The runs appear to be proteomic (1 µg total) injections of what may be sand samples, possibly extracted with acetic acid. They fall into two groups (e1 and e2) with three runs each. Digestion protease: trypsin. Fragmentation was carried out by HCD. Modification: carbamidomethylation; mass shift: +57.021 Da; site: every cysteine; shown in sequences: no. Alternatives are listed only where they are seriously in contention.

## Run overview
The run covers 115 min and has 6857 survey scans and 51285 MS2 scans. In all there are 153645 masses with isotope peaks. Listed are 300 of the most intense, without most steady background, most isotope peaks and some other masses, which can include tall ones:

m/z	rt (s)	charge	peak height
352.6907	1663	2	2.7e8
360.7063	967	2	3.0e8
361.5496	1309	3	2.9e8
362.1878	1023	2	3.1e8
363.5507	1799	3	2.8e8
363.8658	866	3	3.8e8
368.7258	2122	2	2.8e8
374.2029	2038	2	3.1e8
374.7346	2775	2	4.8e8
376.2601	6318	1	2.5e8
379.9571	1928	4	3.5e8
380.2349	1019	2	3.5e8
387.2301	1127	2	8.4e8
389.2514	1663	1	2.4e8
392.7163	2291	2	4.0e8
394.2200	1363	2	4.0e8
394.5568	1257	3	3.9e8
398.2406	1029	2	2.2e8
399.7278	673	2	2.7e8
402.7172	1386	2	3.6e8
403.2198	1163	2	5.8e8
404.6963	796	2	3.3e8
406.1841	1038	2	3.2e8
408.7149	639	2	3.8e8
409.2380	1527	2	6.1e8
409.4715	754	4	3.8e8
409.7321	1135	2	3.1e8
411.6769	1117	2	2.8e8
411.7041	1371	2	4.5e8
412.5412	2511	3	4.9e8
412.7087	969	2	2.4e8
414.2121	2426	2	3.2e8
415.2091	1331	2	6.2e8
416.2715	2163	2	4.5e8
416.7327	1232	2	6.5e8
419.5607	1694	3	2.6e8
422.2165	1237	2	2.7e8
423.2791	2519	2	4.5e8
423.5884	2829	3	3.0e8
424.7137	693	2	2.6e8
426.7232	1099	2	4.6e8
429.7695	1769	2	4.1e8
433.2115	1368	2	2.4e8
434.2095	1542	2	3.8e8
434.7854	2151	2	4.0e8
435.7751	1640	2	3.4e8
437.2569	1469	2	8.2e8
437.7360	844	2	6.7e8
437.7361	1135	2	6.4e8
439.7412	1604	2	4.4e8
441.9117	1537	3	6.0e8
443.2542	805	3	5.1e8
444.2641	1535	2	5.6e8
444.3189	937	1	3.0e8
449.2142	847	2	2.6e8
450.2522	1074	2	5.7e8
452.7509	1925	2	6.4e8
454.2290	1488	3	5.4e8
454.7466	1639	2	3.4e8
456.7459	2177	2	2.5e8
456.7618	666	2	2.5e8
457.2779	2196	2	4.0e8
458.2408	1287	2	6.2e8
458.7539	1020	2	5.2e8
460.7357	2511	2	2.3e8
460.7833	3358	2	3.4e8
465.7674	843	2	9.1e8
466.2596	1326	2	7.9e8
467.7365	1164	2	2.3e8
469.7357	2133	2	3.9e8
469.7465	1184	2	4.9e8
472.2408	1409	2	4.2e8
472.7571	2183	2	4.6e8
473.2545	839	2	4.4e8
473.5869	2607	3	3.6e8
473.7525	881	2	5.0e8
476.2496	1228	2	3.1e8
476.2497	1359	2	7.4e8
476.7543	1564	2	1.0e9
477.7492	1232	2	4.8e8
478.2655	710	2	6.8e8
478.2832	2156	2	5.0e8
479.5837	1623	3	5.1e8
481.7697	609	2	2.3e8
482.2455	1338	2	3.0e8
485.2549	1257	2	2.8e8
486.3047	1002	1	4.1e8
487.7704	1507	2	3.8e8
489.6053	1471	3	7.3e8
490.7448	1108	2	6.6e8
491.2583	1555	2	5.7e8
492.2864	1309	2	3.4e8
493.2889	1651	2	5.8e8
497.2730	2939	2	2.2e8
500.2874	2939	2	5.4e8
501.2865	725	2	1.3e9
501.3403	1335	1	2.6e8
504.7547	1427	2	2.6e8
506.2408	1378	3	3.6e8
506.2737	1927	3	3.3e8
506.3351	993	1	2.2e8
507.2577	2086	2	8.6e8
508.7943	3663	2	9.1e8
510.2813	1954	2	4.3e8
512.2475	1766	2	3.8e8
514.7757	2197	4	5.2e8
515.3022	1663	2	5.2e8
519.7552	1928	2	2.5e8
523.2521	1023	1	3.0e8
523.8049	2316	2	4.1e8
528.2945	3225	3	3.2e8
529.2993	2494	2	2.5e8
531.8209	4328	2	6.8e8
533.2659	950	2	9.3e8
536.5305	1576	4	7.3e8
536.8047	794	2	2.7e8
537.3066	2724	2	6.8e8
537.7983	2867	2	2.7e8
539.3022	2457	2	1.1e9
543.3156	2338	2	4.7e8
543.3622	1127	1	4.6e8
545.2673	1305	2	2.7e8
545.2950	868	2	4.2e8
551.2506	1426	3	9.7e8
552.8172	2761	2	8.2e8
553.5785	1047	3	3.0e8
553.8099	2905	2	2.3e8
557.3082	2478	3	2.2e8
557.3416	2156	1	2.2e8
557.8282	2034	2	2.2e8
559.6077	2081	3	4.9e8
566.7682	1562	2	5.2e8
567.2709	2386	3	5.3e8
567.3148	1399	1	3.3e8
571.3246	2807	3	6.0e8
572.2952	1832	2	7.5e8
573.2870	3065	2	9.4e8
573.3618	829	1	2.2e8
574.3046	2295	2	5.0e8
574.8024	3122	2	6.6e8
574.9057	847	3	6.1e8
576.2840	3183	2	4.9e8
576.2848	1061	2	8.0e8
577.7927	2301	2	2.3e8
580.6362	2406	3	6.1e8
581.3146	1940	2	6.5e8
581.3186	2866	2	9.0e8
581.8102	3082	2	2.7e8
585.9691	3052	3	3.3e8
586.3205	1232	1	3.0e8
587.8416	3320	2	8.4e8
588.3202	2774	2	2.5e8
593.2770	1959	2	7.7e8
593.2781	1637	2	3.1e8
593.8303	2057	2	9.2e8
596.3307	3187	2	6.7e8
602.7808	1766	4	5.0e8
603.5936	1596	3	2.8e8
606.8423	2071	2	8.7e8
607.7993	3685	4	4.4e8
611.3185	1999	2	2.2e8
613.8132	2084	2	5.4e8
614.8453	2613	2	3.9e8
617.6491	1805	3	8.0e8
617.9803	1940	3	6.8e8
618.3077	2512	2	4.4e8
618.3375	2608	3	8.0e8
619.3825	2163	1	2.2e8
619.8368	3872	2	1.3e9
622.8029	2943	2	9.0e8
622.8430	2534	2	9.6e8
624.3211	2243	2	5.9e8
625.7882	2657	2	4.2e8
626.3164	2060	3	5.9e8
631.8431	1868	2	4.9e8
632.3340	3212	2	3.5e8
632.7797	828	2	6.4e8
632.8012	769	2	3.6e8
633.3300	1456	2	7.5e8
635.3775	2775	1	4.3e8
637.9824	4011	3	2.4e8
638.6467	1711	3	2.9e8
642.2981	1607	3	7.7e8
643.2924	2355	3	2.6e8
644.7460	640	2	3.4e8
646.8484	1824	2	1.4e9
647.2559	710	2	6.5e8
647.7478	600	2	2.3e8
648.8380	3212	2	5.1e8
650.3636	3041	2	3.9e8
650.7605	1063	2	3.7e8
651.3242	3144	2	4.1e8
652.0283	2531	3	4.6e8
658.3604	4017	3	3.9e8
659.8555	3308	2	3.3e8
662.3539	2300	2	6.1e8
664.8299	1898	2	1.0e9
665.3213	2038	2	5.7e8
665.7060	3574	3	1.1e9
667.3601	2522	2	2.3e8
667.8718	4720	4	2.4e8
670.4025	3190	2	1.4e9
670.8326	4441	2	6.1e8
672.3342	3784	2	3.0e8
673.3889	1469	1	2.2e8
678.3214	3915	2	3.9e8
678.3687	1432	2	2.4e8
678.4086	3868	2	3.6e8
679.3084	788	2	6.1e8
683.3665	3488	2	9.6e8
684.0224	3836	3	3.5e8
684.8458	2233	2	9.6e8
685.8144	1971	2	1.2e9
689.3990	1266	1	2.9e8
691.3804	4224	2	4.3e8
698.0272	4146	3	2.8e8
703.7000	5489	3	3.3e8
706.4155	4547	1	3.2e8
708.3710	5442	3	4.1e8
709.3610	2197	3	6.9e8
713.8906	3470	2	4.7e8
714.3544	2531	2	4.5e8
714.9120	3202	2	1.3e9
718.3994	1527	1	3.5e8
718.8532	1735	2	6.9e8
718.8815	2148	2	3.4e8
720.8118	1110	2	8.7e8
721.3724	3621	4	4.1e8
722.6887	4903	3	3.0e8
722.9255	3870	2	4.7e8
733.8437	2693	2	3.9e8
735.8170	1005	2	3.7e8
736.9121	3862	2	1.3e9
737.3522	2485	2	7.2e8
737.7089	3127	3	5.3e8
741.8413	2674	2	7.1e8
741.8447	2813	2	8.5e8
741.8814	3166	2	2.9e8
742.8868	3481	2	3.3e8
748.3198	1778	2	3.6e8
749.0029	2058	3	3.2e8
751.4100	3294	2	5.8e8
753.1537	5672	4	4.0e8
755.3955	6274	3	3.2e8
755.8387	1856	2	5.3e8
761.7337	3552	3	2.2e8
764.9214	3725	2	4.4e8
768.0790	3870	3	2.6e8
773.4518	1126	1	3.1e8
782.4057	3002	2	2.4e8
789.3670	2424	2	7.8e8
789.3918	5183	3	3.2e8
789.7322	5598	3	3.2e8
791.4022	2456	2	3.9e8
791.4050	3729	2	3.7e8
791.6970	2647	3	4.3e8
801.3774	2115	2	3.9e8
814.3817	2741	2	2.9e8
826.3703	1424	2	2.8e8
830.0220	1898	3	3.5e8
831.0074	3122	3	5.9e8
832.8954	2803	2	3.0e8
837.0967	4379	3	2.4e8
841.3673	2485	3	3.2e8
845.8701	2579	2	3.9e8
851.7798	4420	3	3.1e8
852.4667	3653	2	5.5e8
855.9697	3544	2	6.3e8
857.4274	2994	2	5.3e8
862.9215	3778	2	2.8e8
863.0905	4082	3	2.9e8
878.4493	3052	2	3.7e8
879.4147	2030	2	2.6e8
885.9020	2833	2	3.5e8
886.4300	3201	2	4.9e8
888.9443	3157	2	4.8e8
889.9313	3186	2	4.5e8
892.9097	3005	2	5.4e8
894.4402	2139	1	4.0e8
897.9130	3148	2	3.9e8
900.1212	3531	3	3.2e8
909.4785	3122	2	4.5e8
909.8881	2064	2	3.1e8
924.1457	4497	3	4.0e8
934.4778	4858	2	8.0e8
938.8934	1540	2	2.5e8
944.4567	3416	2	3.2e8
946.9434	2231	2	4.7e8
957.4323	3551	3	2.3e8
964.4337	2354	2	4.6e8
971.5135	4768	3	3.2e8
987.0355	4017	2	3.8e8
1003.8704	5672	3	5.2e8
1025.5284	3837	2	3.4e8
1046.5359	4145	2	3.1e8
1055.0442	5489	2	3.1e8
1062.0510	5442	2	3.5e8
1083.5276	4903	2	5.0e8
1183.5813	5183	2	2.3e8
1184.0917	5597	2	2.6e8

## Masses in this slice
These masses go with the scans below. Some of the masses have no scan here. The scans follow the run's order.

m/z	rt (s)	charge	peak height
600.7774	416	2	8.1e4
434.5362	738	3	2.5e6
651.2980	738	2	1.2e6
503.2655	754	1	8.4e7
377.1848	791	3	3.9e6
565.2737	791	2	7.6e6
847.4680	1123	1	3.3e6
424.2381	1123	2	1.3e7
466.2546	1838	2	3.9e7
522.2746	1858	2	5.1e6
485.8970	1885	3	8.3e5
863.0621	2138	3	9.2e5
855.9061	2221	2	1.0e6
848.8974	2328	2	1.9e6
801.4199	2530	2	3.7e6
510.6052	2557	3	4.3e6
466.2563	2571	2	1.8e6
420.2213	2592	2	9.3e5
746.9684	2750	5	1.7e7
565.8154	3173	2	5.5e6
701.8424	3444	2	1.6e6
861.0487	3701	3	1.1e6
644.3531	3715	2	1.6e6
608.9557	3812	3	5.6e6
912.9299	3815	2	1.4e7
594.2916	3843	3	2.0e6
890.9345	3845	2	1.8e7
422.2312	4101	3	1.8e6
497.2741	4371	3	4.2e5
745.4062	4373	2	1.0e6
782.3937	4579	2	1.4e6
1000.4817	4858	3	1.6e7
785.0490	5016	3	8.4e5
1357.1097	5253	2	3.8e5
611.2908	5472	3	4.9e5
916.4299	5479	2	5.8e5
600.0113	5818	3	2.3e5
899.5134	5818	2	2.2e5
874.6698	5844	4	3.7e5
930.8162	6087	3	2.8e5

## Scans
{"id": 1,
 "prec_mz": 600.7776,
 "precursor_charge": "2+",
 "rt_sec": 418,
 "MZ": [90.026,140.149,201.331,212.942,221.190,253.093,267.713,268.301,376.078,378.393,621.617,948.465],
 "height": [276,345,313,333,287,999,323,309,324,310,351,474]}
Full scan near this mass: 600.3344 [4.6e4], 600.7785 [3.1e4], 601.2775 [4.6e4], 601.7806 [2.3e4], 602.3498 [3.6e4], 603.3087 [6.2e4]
Ions assigned: b2 (253.09); y8 (948.47)
Peptide call: HDSDEEIVTR (confidence 0.60)

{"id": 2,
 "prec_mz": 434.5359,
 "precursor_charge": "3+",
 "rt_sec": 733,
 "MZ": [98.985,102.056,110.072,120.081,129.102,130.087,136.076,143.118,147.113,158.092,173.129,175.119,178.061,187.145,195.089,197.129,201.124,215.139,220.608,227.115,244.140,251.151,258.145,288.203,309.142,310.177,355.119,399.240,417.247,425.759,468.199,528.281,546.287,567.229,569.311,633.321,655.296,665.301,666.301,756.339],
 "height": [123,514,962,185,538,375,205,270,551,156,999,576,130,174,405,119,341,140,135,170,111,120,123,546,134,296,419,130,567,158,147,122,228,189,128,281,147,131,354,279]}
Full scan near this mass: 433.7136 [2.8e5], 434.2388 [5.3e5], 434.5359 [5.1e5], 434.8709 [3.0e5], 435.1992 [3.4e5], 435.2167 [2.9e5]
Ions assigned: imm. E (102.06); imm. H (110.07); y1-NH3 (158.09); y1 (175.12); b3++ (178.06); b2 (195.09); y2 (288.20); b3 (355.12); y3 (417.25); b4 (468.20); y4-H2O (528.28); y4 (546.29); y5 (633.32)
Peptide call: GHCLSNSEEIR (confidence 0.99)

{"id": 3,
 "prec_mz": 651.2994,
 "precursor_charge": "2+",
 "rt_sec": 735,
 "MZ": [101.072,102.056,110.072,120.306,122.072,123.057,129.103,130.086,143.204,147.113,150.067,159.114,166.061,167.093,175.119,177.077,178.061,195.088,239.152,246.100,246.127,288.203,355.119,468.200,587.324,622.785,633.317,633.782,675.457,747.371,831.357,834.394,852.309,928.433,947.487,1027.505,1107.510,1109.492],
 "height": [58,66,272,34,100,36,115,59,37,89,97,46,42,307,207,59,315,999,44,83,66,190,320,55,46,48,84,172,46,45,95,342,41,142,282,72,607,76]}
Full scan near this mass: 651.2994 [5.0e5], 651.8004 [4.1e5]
Same neutral mass as scan 2, at another charge and at about the same time. Shared peaks include that scan's b2, b3, b4, y1, y2 and y5.
Ions assigned: imm. E (102.06); imm. H (110.07); a2 (167.09); y1 (175.12); b2-H2O (177.08); b2 (195.09); y2 (288.20); b3 (355.12); b4 (468.20); y10++ (622.79); y5 (633.32); y6 (747.37); y7 (834.39); y8 (947.49); y9 (1107.51)
Peptide call: GHCLSNSEEIR (confidence 0.99)

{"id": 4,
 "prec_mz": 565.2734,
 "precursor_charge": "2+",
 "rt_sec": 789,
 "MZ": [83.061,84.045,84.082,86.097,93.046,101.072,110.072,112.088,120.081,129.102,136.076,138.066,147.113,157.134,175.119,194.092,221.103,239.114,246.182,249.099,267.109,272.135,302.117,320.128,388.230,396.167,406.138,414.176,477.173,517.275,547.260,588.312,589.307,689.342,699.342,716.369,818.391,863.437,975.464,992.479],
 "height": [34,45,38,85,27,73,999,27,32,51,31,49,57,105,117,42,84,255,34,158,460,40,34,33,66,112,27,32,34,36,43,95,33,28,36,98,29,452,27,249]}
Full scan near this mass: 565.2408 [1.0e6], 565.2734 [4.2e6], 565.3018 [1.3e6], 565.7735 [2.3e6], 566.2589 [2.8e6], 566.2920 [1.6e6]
Ions assigned: imm. E-H2O (84.05); imm. Q (101.07); imm. H (110.07); imm. R-NH3 (112.09); imm. F (120.08); y1 (175.12); a2 (239.11); b2-H2O (249.10); b2 (267.11); y2-NH3 (272.14); y3 (388.23); b3-H2O (396.17); b3 (414.18); y4 (517.28); y5 (588.31); y6-NH3 (699.34); y6 (716.37); y7 (863.44); y8 (992.48)
Peptide call: HEFQAEVNR (confidence 0.99)

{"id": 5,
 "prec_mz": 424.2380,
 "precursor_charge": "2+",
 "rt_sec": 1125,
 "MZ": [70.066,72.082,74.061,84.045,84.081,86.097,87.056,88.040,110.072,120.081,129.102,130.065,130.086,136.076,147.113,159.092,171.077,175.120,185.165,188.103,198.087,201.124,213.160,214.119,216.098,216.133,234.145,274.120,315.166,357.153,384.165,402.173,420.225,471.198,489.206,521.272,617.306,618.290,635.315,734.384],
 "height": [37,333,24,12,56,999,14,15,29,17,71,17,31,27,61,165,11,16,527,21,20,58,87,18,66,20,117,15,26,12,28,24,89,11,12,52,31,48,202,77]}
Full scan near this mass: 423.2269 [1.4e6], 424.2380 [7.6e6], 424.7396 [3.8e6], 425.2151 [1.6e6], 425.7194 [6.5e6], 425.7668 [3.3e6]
Ions assigned: imm. V (72.08); imm. T (74.06); imm. K-NH3 (84.08); imm. L/I (86.10); imm. N (87.06); y1-H2O (129.10); y1-NH3 (130.09); y1 (147.11); imm. W (159.09); a2 (185.17); int NT-CO (188.10); int NT-H2O (198.09); b2 (213.16); int VN (214.12); int NT (216.10); y2-H2O (216.13); y2 (234.15); int WS (274.12); int VNT (315.17); y3 (420.23); int NTWS (489.21); y4 (521.27); y5-H2O (617.31); y5-NH3 (618.29); y5 (635.32); y6 (734.38)
Peptide call: LVNTWSK (confidence 0.99)

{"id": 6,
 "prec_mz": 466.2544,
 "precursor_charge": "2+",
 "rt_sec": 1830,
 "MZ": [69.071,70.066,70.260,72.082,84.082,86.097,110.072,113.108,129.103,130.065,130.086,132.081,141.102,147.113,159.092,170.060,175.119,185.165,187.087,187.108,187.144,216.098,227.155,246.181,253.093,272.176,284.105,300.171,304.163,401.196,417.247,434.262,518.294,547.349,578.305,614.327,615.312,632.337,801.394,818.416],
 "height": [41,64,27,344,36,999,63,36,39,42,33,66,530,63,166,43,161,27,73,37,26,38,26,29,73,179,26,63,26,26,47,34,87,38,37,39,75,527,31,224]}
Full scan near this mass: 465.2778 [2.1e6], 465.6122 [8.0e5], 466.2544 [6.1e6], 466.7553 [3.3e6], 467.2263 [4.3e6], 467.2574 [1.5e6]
Ions assigned: imm. L/I (86.10); imm. W (159.09); y1 (175.12); int NT (216.10); a2 (272.18); b2 (300.17); y2 (304.16); y6-NH3++ (401.20); y3 (417.25); y4 (518.29); y5-H2O (614.33); y5-NH3 (615.31); y5 (632.34); y6-NH3 (801.39); y6 (818.42)
Peptide call: IWNTLER (confidence 0.99)

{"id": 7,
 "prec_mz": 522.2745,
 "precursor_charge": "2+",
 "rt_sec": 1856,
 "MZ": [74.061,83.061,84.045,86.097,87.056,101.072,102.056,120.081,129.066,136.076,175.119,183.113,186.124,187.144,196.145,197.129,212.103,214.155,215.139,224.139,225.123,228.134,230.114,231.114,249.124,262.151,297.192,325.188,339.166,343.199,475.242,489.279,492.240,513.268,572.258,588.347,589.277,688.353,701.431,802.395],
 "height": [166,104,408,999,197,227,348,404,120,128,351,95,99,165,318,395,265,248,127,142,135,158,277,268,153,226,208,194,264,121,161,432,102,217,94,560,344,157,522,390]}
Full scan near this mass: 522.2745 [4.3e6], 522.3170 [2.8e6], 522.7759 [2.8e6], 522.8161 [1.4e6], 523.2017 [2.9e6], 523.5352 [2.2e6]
Ions assigned: imm. Q-NH3 (84.05); imm. L/I (86.10); imm. N (87.06); a1 (101.07); y1 (175.12); a2 (214.16); b2-H2O (224.14); b2-NH3 (225.12); b3-NH3 (339.17); y3 (475.24); precursor-H2O++ (513.27); y4-NH3 (572.26); y5 (688.35); y6 (802.40)
Peptide call: QLNVNWNR (confidence 0.99)
Likely co-fragmented peptide: GATIIVGTVGR [z=2] - b2 (129.07); b3 (230.11); b4 (343.20); y5 (489.28); y6 (588.35); y7 (701.43)

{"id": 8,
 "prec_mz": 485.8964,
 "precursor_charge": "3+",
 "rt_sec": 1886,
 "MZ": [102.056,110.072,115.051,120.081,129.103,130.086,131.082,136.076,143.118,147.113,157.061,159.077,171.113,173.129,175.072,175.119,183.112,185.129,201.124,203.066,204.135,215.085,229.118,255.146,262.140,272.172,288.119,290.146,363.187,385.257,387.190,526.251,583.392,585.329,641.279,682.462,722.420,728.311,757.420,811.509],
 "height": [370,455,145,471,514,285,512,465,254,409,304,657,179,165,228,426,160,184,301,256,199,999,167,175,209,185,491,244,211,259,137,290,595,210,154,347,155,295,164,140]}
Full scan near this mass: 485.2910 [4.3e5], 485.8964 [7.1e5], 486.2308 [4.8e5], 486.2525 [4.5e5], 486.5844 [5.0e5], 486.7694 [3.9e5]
Ions assigned: imm. E (102.06); imm. H (110.07); a2 (175.07); y1 (175.12); b2 (203.07); y2 (290.15); b10++ (526.25); b12++ (641.28)
Peptide call: SDGLEIAHVEDDR (confidence 0.90)

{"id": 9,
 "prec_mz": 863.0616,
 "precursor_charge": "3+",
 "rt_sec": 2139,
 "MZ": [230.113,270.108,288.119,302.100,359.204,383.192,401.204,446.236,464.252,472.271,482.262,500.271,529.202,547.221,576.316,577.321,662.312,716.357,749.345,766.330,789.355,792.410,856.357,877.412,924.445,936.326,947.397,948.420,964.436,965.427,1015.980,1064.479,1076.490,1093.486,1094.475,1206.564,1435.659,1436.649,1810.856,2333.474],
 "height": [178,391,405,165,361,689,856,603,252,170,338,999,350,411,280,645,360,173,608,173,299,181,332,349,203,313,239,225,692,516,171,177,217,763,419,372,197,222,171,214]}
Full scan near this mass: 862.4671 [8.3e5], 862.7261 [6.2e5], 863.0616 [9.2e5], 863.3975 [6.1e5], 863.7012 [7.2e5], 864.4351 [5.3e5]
Ions assigned: y3 (359.20); int TTPT (401.20); y4 (446.24); b5-H2O (529.20); b5 (547.22); y6 (662.31); y7 (749.35); y8 (877.41); b9-H2O (947.40); y9 (964.44); b10 (1064.48); y10 (1093.49); y11 (1206.56); y13 (1435.66)
Peptide call: PSCTTPTYGVSTQLESQSSESPSR at M+1 (confidence 0.90)

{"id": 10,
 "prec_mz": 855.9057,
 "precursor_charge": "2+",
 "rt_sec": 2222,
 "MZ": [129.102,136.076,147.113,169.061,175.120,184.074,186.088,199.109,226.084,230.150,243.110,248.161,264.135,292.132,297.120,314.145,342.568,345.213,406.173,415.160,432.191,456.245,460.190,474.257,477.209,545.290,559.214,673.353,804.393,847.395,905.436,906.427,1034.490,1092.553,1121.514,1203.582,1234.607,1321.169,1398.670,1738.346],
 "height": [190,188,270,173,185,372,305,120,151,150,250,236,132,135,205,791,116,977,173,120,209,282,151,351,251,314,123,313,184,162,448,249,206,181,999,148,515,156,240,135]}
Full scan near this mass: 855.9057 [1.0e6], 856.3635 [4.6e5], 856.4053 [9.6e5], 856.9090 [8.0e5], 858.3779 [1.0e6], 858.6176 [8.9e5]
Ions assigned: y1-H2O (129.10); imm. Y (136.08); y1 (147.11); b2-NH3 (169.06); b2 (186.09); int PT (199.11); y2-H2O (230.15); int NQ (243.11); y2 (248.16); int QY-CO (264.14); int QY (292.13); b3-NH3 (297.12); b3 (314.15); y3 (345.21); int NQY (406.17); y4-H2O (456.25); y4 (474.26); b4 (477.21); y5 (545.29); y7 (673.35); y8 (804.39); precursor-NH3++ (847.40); y9 (905.44); y10 (1034.49); y11 (1121.51); y12 (1234.61)
Peptide call: ANQYLSETMGAAEPTK (confidence 0.99)

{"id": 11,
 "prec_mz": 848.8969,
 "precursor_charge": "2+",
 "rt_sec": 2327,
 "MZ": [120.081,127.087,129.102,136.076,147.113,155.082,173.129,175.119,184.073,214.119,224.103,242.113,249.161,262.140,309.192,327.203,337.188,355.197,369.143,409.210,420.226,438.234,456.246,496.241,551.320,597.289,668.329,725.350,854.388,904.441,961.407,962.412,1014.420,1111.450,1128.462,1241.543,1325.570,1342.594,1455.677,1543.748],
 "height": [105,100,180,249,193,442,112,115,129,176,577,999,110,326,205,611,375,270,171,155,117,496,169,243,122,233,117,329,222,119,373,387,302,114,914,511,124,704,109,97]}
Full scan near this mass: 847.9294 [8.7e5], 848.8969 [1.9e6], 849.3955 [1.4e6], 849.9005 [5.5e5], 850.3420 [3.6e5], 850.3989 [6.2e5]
Ions assigned: imm. F (120.08); a2 (127.09); y1-H2O (129.10); y1 (147.11); b2 (155.08); a3 (214.12); b3-H2O (224.10); b3 (242.11); y2 (262.14); a4 (327.20); b4-H2O (337.19); b4 (355.20); y3 (409.21); b5-H2O (438.23); b5 (456.25); y4 (496.24); b6-H2O (551.32); y5 (597.29); y6 (668.33); y7 (725.35); y8 (854.39); y9 (1014.42); y10 (1128.46); y11 (1241.54); y12-NH3 (1325.57); y12 (1342.59); y13 (1455.68)
Peptide call: PGSITINCEGATSFDK (confidence 0.99)

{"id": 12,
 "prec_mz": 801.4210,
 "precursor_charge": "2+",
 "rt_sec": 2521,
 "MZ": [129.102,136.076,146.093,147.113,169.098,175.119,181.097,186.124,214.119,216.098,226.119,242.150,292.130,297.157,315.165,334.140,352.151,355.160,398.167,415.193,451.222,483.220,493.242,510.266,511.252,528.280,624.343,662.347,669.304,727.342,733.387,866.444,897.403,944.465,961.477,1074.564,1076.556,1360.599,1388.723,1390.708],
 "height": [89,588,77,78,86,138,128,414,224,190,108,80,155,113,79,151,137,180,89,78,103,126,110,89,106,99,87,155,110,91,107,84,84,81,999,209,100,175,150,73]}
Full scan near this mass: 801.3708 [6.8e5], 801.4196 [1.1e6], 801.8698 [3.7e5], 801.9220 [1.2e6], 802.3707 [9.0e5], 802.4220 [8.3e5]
Ions assigned: y1-H2O (129.10); y1 (147.11); a2 (186.12); b2 (214.12); int SVQ-H2O (297.16); int SVQ (315.17); b5-NH3 (398.17); b5 (415.19); b6-H2O (510.27); b6-NH3 (511.25); b6 (528.28); y6 (662.35); y7 (733.39); y9 (961.48); y10 (1074.56); y14 (1388.72)
Peptide call: NVGGSLLPMASNSVQK (confidence 0.90)

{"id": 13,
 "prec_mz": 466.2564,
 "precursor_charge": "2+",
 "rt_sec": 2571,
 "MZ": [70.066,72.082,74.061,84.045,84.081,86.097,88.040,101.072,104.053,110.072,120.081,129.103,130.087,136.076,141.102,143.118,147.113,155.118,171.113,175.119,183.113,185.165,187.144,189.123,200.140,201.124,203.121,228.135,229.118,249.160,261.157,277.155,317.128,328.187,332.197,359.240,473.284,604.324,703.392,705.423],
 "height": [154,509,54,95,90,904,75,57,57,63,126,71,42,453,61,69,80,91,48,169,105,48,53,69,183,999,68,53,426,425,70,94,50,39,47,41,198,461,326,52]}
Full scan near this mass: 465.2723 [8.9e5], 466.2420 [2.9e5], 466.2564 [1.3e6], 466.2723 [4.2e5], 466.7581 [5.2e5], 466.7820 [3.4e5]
Ions assigned: imm. V (72.08); imm. L/I (86.10); a1 (88.04); imm. M (104.05); y1 (175.12); a2 (201.12); b2 (229.12); int MNA (317.13); b3 (328.19); y3 (359.24); y4 (473.28); y5 (604.32); y6 (703.39)
Peptide call: DLVMNALR (confidence 0.99)

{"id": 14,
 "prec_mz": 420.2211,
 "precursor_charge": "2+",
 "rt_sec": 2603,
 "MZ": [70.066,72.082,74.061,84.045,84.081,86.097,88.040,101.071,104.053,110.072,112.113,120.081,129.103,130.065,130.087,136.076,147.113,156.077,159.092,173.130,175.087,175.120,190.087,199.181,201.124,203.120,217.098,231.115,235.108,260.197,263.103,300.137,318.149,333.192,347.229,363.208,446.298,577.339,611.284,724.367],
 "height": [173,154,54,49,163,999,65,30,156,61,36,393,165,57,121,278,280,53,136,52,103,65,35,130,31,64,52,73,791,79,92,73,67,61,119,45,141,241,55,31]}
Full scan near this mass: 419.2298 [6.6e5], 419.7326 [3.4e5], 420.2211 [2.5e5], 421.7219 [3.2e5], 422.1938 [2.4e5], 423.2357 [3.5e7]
Ions assigned: imm. V (72.08); imm. K-NH3 (84.08); imm. L/I (86.10); a1 (88.04); imm. M (104.05); imm. F (120.08); y1-H2O (129.10); y1-NH3 (130.09); y1 (147.11); int SI-CO (173.13); int SI (201.12); int MV-CO (203.12); int MV (231.12); a2 (235.11); y2 (260.20); b2 (263.10); int MVS-H2O (300.14); int MVS (318.15); y3 (347.23); y4 (446.30); y5 (577.34)
Peptide call: DFMVSIK (confidence 0.98)

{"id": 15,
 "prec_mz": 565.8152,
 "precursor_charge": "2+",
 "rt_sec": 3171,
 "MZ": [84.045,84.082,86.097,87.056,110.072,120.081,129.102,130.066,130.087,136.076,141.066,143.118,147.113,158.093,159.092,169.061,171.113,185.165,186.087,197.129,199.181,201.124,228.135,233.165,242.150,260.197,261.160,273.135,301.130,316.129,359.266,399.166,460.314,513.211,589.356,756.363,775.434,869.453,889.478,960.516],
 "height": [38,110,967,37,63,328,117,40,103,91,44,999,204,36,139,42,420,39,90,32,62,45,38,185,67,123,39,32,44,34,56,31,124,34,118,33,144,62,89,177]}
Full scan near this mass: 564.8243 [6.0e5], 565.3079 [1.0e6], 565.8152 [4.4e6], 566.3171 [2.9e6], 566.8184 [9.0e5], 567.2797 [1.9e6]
Ions assigned: imm. E-H2O (84.05); imm. K-NH3 (84.08); imm. L/I (86.10); imm. N (87.06); y1-H2O (129.10); y1-NH3 (130.09); a2 (143.12); y1 (147.11); int AN-CO (158.09); imm. W (159.09); b2 (171.11); int AN (186.09); int TV (201.12); b3 (242.15); y2 (260.20); int NW-CO (273.14); int NW (301.13); int WE (316.13); y3 (359.27); y4 (460.31); y5 (589.36); y6 (775.43); y7 (889.48); y8 (960.52)
Peptide call: GIANWETVLK (confidence 0.99)

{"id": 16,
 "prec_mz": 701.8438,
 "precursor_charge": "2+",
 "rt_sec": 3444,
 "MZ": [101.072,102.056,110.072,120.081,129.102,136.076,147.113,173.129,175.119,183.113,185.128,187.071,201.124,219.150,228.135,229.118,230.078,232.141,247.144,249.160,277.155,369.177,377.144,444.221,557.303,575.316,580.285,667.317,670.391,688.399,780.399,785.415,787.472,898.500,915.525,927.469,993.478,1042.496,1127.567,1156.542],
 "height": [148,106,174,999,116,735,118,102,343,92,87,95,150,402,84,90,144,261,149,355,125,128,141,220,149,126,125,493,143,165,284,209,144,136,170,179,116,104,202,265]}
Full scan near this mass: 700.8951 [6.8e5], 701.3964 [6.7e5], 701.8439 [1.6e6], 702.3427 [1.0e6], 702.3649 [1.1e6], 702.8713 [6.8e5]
Ions assigned: imm. F (120.08); y1 (175.12); a2 (219.15); b2 (247.14); int NDF (377.14); y5 (580.29); y6 (667.32); y7 (780.40); y8 (927.47); y9 (1042.50); y10 (1156.54)
Peptide call: FVNDFISGFNSR (confidence 0.99)
Likely co-fragmented peptide: ADLSVQVIALTDR [z=2] - b2 (187.07); y5 (575.32); y6 (688.40); y7 (787.47); y8 (915.53)

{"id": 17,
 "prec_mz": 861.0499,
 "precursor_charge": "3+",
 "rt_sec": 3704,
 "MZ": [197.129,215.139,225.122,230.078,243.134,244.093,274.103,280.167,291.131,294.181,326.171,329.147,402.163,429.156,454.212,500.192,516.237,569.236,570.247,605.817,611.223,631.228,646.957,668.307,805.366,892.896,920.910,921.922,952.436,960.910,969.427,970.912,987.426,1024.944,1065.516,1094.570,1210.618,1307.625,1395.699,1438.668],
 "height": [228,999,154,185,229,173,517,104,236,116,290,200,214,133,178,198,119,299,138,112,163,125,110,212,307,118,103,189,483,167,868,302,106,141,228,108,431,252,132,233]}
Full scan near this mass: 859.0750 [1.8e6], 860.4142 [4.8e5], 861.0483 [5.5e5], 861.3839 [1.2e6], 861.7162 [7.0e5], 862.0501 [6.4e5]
Ions assigned: a2 (215.14); b2-H2O (225.12); b2 (243.13); int DQ (244.09); int TGD (274.10); y2 (294.18); b3-H2O (326.17); int TGDQ (402.16); int PGCN (429.16); y3 (454.21); int PGCNA (500.19); y4 (569.24); int PGCNAM (631.23); y5 (668.31); y6 (805.37); y7 (952.44); y16-NH3++ (960.91); y16++ (969.43); y17-NH3++ (1024.94); y8 (1065.52); y10 (1307.63); y11 (1438.67)
Peptide call: EITGDQPGCNAMNQIFHVDCFK (confidence 0.99)

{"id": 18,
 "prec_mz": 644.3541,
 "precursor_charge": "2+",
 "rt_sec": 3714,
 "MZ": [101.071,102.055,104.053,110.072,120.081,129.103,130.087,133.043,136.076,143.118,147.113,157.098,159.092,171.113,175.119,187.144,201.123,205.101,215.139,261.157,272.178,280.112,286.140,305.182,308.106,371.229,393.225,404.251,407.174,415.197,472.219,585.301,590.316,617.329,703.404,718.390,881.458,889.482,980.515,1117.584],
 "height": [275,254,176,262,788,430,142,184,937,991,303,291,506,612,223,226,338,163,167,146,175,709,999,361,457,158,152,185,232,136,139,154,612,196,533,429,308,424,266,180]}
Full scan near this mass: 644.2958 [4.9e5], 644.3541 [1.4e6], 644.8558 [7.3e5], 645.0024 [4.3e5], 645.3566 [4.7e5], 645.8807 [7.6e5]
Ions assigned: imm. E (102.06); y1-H2O (129.10); y1-NH3 (130.09); a2 (143.12); y1 (147.11); imm. W (159.09); b2 (171.11); y2-NH3 (201.12); b3 (286.14); y3 (305.18); y4 (404.25); int DLW (415.20); b5 (585.30); y6 (590.32); y7 (703.40); y8 (889.48); y10 (1117.58)
Peptide call: GIDLWIGEVSAK (confidence 0.99)

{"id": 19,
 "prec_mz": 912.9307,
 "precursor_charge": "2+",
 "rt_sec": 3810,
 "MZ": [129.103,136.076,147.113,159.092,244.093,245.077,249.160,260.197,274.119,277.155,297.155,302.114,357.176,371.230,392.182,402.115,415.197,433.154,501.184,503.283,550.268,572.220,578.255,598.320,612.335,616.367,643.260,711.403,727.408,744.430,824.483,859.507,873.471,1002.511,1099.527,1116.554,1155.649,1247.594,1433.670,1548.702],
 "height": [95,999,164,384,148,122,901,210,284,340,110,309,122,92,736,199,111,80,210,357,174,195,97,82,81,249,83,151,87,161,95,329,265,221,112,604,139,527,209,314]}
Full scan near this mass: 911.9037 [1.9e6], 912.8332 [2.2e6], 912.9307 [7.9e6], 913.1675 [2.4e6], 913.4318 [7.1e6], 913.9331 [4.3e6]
Ions assigned: y1-H2O (129.10); imm. Y (136.08); y1 (147.11); imm. W (159.09); int NE (244.09); a2 (249.16); y2 (260.20); int DW-CO (274.12); b2 (277.16); int DW (302.11); int LNE (357.18); y3-H2O (371.23); b3 (392.18); int LDW (415.20); int DWM (433.15); y4 (503.28); y9-NH3++ (550.27); y5 (616.37); y6 (744.43); y7 (873.47); y8 (1002.51); y9-NH3 (1099.53); y9 (1116.55); y10 (1247.59); y11 (1433.67); y12 (1548.70)
Peptide call: YLDWMNEEQLNELK (confidence 0.99)
Likely co-fragmented peptide: VPAATSAIITNDGVGVNPAQPAGNIFLK [z=3] - b7 (598.32); b8 (711.40); b9 (824.48); y8 (859.51); y11 (1155.65)

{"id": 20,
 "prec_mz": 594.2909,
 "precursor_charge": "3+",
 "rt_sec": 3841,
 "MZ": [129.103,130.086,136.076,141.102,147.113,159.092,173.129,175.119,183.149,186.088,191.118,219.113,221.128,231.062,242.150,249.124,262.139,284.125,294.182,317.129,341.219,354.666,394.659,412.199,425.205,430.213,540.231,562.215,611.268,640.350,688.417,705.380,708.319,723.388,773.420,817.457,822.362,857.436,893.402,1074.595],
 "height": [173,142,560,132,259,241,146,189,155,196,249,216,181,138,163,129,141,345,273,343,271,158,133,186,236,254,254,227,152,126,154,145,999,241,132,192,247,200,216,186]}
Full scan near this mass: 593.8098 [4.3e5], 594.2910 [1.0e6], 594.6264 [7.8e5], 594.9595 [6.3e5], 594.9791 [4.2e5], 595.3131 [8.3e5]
Ions assigned: y1-H2O (129.10); y1-NH3 (130.09); imm. Y (136.08); y1 (147.11); b2 (186.09); int FA-CO (191.12); int FA (219.11); int TF-CO (221.13); int TF (249.12); y2 (262.14); int PAD (284.13); b3 (317.13); y6++ (354.67); b4-H2O (412.20); y3 (425.21); b4 (430.21); y4 (540.23); int PADYD (562.22); y5 (611.27); b6 (640.35); y6 (708.32); b7-H2O (723.39); y7 (822.36); y8 (893.40)
Peptide call: QGMLPLTFANPADYDK (confidence 0.99)

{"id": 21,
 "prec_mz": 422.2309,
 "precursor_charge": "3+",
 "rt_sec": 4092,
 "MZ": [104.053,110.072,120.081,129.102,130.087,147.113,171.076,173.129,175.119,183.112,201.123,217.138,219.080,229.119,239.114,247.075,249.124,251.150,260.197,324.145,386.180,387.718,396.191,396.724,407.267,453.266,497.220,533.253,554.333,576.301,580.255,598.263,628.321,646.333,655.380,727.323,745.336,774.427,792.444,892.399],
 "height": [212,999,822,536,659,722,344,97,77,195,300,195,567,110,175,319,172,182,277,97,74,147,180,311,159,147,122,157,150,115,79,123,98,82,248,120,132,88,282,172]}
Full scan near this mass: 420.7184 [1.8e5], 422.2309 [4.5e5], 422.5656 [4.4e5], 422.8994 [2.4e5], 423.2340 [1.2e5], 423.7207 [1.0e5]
Ions assigned: imm. M (104.05); imm. H (110.07); imm. F (120.08); y1-H2O (129.10); y1-NH3 (130.09); y1 (147.11); a2 (201.12); int DM-CO (219.08); b2 (229.12); int HT (239.11); int DM (247.08); int TF (249.12); int LH (251.15); y2 (260.20); int HTF (386.18); y6-H2O++ (387.72); int TFF (396.19); y6++ (396.72); y3 (407.27); y7++ (453.27); int DMLH (497.22); int HTFF (533.25); y4 (554.33); y9++ (576.30); y5 (655.38); y6-H2O (774.43); y6 (792.44)
Peptide call: LDMLHTFFLK (confidence 0.99)

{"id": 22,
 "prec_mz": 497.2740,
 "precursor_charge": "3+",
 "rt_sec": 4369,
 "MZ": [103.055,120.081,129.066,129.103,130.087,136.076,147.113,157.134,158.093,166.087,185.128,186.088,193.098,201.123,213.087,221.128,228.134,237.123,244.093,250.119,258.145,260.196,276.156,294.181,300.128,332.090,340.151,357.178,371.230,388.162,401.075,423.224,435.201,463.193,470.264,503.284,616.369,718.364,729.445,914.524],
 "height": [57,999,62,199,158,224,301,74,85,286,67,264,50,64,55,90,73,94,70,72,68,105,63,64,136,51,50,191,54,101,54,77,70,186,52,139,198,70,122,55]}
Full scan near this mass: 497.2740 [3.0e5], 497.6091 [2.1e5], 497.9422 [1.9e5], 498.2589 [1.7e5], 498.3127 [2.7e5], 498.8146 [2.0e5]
Ions assigned: y1-H2O (129.10); y1-NH3 (130.09); imm. Y (136.08); y1 (147.11); a2 (158.09); b2 (186.09); y2 (260.20); b3 (300.13); int LNE (357.18); y3-H2O (371.23); a4 (435.20); b4 (463.19); int LLNE (470.26); y4 (503.28); y5 (616.37); y6 (729.45); y8 (914.52)
Peptide call: NANYIGQLLNEIK (confidence 0.99)

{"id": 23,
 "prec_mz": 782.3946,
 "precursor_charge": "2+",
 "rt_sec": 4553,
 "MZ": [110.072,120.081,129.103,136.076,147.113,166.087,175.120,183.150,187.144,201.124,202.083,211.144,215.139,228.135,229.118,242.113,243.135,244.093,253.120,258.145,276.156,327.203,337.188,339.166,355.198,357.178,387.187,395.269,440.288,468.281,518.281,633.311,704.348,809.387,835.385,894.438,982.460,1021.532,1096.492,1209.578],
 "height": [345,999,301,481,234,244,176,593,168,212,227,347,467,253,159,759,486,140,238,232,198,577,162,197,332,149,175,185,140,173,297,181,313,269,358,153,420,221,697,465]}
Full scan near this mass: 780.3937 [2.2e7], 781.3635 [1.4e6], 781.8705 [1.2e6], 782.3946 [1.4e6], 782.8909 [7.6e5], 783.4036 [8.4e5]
Ions assigned: imm. F (120.08); y1-H2O (129.10); y1 (147.11); int PL-CO (183.15); int DL-CO (201.12); int PL (211.14); int LE-CO (215.14); int LN (228.14); int DL (229.12); b3 (242.11); int LE (243.14); y2-H2O (258.15); y2 (276.16); a4 (327.20); b4-H2O (337.19); b4 (355.20); y3-H2O (387.19); a5 (440.29); b5 (468.28); y4 (518.28); y5 (633.31); y6 (704.35); y7 (835.39); y8 (982.46); y9 (1096.49); y10 (1209.58)
Peptide call: SGPLLNFMADLEEK (confidence 0.99)

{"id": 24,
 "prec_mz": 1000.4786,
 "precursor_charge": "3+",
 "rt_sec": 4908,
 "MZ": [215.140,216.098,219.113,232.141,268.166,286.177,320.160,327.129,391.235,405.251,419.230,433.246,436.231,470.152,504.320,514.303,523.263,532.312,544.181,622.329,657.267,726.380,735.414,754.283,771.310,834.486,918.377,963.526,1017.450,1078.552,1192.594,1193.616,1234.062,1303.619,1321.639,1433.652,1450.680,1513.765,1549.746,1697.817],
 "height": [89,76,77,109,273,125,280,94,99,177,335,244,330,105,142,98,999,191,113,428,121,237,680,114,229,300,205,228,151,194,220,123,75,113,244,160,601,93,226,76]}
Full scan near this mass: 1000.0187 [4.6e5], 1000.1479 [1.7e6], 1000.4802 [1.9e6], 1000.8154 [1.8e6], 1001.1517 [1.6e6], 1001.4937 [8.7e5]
Ions assigned: b2 (215.14); int AF (219.11); y2 (232.14); b3-H2O (268.17); b3 (286.18); int TAF (320.16); int PND (327.13); a4 (405.25); int TAFV (419.23); b4 (433.25); y4 (436.23); a5 (504.32); b5-H2O (514.30); y5 (523.26); b5 (532.31); int PNDGC (544.18); y6 (622.33); int PNDGCL (657.27); b7-NH3 (726.38); y7 (735.41); y8 (834.49); y9 (963.53); y10 (1078.55); y11 (1192.59); y22++ (1234.06); y12-H2O (1303.62); y12 (1321.64); y13-NH3 (1433.65); y13 (1450.68); y14 (1549.75)
Peptide call: ITAFVPNDGCLNFVEENDEVLVSGFGR at M+1 (confidence 0.50); else ITAFVPN[+0.9840]DGCLNFVEENDEVLVSGFGR (confidence 0.20); else ITAFVPNDGCLN[+0.9840]FVEENDEVLVSGFGR (confidence 0.20)

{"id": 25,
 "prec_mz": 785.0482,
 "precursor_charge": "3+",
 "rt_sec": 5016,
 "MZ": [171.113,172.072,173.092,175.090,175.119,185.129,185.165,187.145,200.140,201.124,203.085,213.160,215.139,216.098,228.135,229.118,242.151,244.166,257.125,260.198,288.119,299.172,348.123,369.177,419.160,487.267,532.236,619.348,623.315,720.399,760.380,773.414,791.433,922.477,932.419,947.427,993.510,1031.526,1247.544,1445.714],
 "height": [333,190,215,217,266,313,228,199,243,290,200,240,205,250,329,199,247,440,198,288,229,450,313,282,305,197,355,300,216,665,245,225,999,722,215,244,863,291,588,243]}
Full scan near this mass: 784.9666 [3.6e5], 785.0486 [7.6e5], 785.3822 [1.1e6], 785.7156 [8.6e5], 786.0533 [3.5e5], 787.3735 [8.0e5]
Ions assigned: int IG (171.11); int AT (173.09); int AM-CO (175.09); int LA (185.13); y3++ (187.15); a2 (201.12); int AM (203.09); int TI (215.14); b2 (229.12); int AGL (242.15); y2 (260.20); int GAGL (299.17); int TMD (348.12); b4-H2O (369.18); int ATMD (419.16); y5 (619.35); y6 (720.40); y7-H2O (773.41); y7 (791.43); y8 (922.48); b9 (947.43); y9 (993.51); b13 (1247.54)
Peptide call: LDGTIGCMVN[+0.9840]GAGLAMATMDIIK (confidence 0.90)

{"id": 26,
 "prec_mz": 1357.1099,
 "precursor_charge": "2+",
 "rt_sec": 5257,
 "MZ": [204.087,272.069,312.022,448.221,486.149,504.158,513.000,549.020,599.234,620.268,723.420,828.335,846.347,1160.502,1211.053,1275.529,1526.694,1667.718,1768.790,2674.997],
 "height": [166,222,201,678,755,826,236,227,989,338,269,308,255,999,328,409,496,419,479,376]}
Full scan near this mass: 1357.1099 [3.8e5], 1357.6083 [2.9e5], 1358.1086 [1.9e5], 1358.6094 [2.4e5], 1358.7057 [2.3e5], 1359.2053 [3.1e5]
Ions assigned: b2 (272.07); y3 (448.22); b4-H2O (486.15); b4 (504.16); b5-H2O (599.23); y5 (620.27); b7-H2O (828.34); b7 (846.35); y9 (1160.50); y10 (1275.53); y15 (1768.79)
Peptide call: CQ[-17.0265]MTLQTVTAALHDPEQWGDWDK (confidence 0.40)

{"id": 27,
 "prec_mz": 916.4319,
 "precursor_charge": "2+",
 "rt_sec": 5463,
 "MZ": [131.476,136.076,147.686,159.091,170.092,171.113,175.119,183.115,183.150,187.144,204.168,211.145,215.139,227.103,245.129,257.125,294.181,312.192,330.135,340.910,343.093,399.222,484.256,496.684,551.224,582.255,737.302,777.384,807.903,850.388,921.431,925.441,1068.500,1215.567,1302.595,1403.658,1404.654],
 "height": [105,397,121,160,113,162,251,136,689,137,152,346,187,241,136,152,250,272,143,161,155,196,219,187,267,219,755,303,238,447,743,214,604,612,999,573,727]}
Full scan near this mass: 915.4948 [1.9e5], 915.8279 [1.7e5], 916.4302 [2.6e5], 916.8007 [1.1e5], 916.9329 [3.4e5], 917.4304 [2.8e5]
Ions assigned: imm. W (159.09); y1 (175.12); int PL-CO (183.15); int LT-CO (187.14); int PL (211.15); int LT (215.14); int PLT-H2O (294.18); int PLT (312.19); int SPLT (399.22); y4 (551.22); y5 (737.30); y6 (850.39); y7 (921.43); y8 (1068.50); y9 (1215.57); y10 (1302.60); y11 (1403.66); y11 isotope (1404.65)
Peptide call: MSPLTSFFAIWSCER (confidence 0.99)

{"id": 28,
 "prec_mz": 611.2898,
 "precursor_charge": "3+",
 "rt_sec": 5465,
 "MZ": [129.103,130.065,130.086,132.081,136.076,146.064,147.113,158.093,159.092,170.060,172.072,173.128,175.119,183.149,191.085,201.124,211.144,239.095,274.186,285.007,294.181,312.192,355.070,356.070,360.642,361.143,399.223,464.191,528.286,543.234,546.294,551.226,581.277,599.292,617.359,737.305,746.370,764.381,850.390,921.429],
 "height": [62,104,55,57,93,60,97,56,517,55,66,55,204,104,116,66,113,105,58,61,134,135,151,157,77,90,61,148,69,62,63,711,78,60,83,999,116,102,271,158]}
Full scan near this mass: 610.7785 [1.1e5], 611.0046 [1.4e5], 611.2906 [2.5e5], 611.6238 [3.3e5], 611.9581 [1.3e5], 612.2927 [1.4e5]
Same neutral mass as scan 27, in a different charge state and at about the same time. The peaks in common include that scan's y1, y4, y5, y6 and y7.
Ions assigned: y1-NH3 (158.09); imm. W (159.09); y1 (175.12); int PL-CO (183.15); a2 (191.09); int PL (211.14); int PLT-H2O (294.18); int PLT (312.19); y5-NH3++ (360.64); int SPLT (399.22); y3 (464.19); int PLTSF (546.29); y4 (551.23); b6-H2O (599.29); y5 (737.31); y6 (850.39); y7 (921.43)
Peptide call: MSPLTSFFAIWSCER (confidence 0.90)

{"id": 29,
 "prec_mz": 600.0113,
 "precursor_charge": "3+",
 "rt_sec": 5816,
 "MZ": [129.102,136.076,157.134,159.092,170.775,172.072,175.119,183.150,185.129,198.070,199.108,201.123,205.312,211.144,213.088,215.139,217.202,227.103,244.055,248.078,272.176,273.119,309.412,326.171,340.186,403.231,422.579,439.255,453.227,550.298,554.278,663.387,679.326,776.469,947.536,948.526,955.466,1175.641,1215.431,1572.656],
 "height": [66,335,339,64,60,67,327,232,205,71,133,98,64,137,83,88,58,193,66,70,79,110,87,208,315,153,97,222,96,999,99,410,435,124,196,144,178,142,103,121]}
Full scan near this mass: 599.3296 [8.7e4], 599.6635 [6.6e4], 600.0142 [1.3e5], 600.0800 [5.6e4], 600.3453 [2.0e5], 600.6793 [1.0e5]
Ions assigned: a2 (157.13); int GN (172.07); y1 (175.12); int PI-CO (183.15); b2 (185.13); int PI (211.14); int DP (213.09); y2-NH3 (273.12); int IDP (326.17); y3 (403.23); int IDPI (439.26); y4 (550.30); y5 (663.39); y6 (776.47); y8 (947.54); y10 (1175.64)
Peptide call: AIDPIIDLGNLLFIDR (confidence 0.99)

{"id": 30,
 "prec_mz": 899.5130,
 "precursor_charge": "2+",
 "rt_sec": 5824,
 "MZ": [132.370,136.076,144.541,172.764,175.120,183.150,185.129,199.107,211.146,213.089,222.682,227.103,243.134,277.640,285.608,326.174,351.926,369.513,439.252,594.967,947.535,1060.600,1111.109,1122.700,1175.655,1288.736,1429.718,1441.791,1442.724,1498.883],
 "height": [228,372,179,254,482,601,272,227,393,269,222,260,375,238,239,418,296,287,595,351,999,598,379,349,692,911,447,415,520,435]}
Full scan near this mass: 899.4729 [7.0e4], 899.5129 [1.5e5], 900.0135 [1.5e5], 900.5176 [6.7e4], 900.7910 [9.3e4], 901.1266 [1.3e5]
The same neutral mass as scan 29, at another charge and at about the same time. Recurring here: that scan's b2, y1, y8 and y10.
Ions assigned: y1 (175.12); b2 (185.13); int IDP (326.17); y8 (947.54); y9 (1060.60); y10 (1175.66); y11 (1288.74); y13 (1498.88)
Peptide call: AIDPIIDLGNLLFIDR (confidence 0.90)

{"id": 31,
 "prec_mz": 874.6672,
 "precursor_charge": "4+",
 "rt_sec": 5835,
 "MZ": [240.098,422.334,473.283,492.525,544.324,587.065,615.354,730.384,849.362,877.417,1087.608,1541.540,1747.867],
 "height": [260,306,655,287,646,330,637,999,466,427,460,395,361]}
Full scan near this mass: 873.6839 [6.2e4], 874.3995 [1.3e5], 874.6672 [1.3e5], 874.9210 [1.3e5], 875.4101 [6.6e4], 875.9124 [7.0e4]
Ions assigned: y4 (473.28); y5 (544.32); y6 (615.35); y7 (730.38); b15++ (849.36)
Peptide call: DSPEPEENNKDDVDILLDELEQNLDAAALNR at M+1 (confidence 0.50)

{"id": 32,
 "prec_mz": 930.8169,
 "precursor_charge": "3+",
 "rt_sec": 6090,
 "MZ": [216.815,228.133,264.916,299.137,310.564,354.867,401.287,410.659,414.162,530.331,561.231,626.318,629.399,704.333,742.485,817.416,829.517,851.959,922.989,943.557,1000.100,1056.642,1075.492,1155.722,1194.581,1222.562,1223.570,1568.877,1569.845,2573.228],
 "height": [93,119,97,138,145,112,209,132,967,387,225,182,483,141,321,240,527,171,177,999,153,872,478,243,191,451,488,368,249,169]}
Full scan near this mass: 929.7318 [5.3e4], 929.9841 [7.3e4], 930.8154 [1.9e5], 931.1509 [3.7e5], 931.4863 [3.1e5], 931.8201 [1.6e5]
Ions assigned: int LN (228.13); int PSN (299.14); y3 (401.29); int PSND (414.16); y4 (530.33); int PSNDVL (626.32); y5 (629.40); y6 (742.49); b8 (817.42); y7 (829.52); y16++ (922.99); y8 (943.56); y9 (1056.64); b10 (1075.49); y10 (1155.72); b11 (1222.56); b11 isotope (1223.57); y14 (1568.88)
Peptide call: LPDGSTFVEEFPSNDVLNSLVEIIR (confidence 0.99)

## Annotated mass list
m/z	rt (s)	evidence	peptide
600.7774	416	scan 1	HDSDEEIVTR (uncertain)
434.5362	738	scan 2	GHCLSNSEEIR
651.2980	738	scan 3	GHCLSNSEEIR
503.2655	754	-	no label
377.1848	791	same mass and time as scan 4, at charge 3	HEFQAEVNR
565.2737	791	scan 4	HEFQAEVNR
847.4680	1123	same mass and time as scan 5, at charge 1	LVNTWSK
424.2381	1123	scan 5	LVNTWSK
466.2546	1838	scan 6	IWNTLER
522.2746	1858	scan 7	QLNVNWNR
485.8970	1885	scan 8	SDGLEIAHVEDDR
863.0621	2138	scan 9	PSCTTPTYGVSTQLESQSSESPSR at M+1
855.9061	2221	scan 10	ANQYLSETMGAAEPTK
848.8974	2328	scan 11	PGSITINCEGATSFDK
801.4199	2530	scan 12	NVGGSLLPMASNSVQK
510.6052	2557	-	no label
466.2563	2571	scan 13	DLVMNALR
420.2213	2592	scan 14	DFMVSIK
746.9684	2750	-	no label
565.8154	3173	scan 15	GIANWETVLK
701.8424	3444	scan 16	FVNDFISGFNSR
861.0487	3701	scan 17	EITGDQPGCNAMNQIFHVDCFK
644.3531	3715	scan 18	GIDLWIGEVSAK
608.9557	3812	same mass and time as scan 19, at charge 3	YLDWMNEEQLNELK
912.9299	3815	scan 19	YLDWMNEEQLNELK
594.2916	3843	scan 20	QGMLPLTFANPADYDK
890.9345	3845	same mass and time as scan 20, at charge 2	QGMLPLTFANPADYDK
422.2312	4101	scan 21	LDMLHTFFLK
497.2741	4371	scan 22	NANYIGQLLNEIK
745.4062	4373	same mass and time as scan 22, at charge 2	NANYIGQLLNEIK
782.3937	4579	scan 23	SGPLLNFMADLEEK
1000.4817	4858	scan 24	ITAFVPNDGCLNFVEENDEVLVSGFGR at M+1 (modification uncertain)
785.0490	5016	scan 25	LDGTIGCMVN[+0.9840]GAGLAMATMDIIK
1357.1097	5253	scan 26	CQ[-17.0265]MTLQTVTAALHDPEQWGDWDK (only a guess)
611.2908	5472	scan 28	MSPLTSFFAIWSCER
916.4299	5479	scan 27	MSPLTSFFAIWSCER
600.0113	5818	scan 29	AIDPIIDLGNLLFIDR
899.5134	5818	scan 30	AIDPIIDLGNLLFIDR
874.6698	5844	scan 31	DSPEPEENNKDDVDILLDELEQNLDAAALNR at M+1 (uncertain)
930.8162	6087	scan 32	LPDGSTFVEEFPSNDVLNSLVEIIR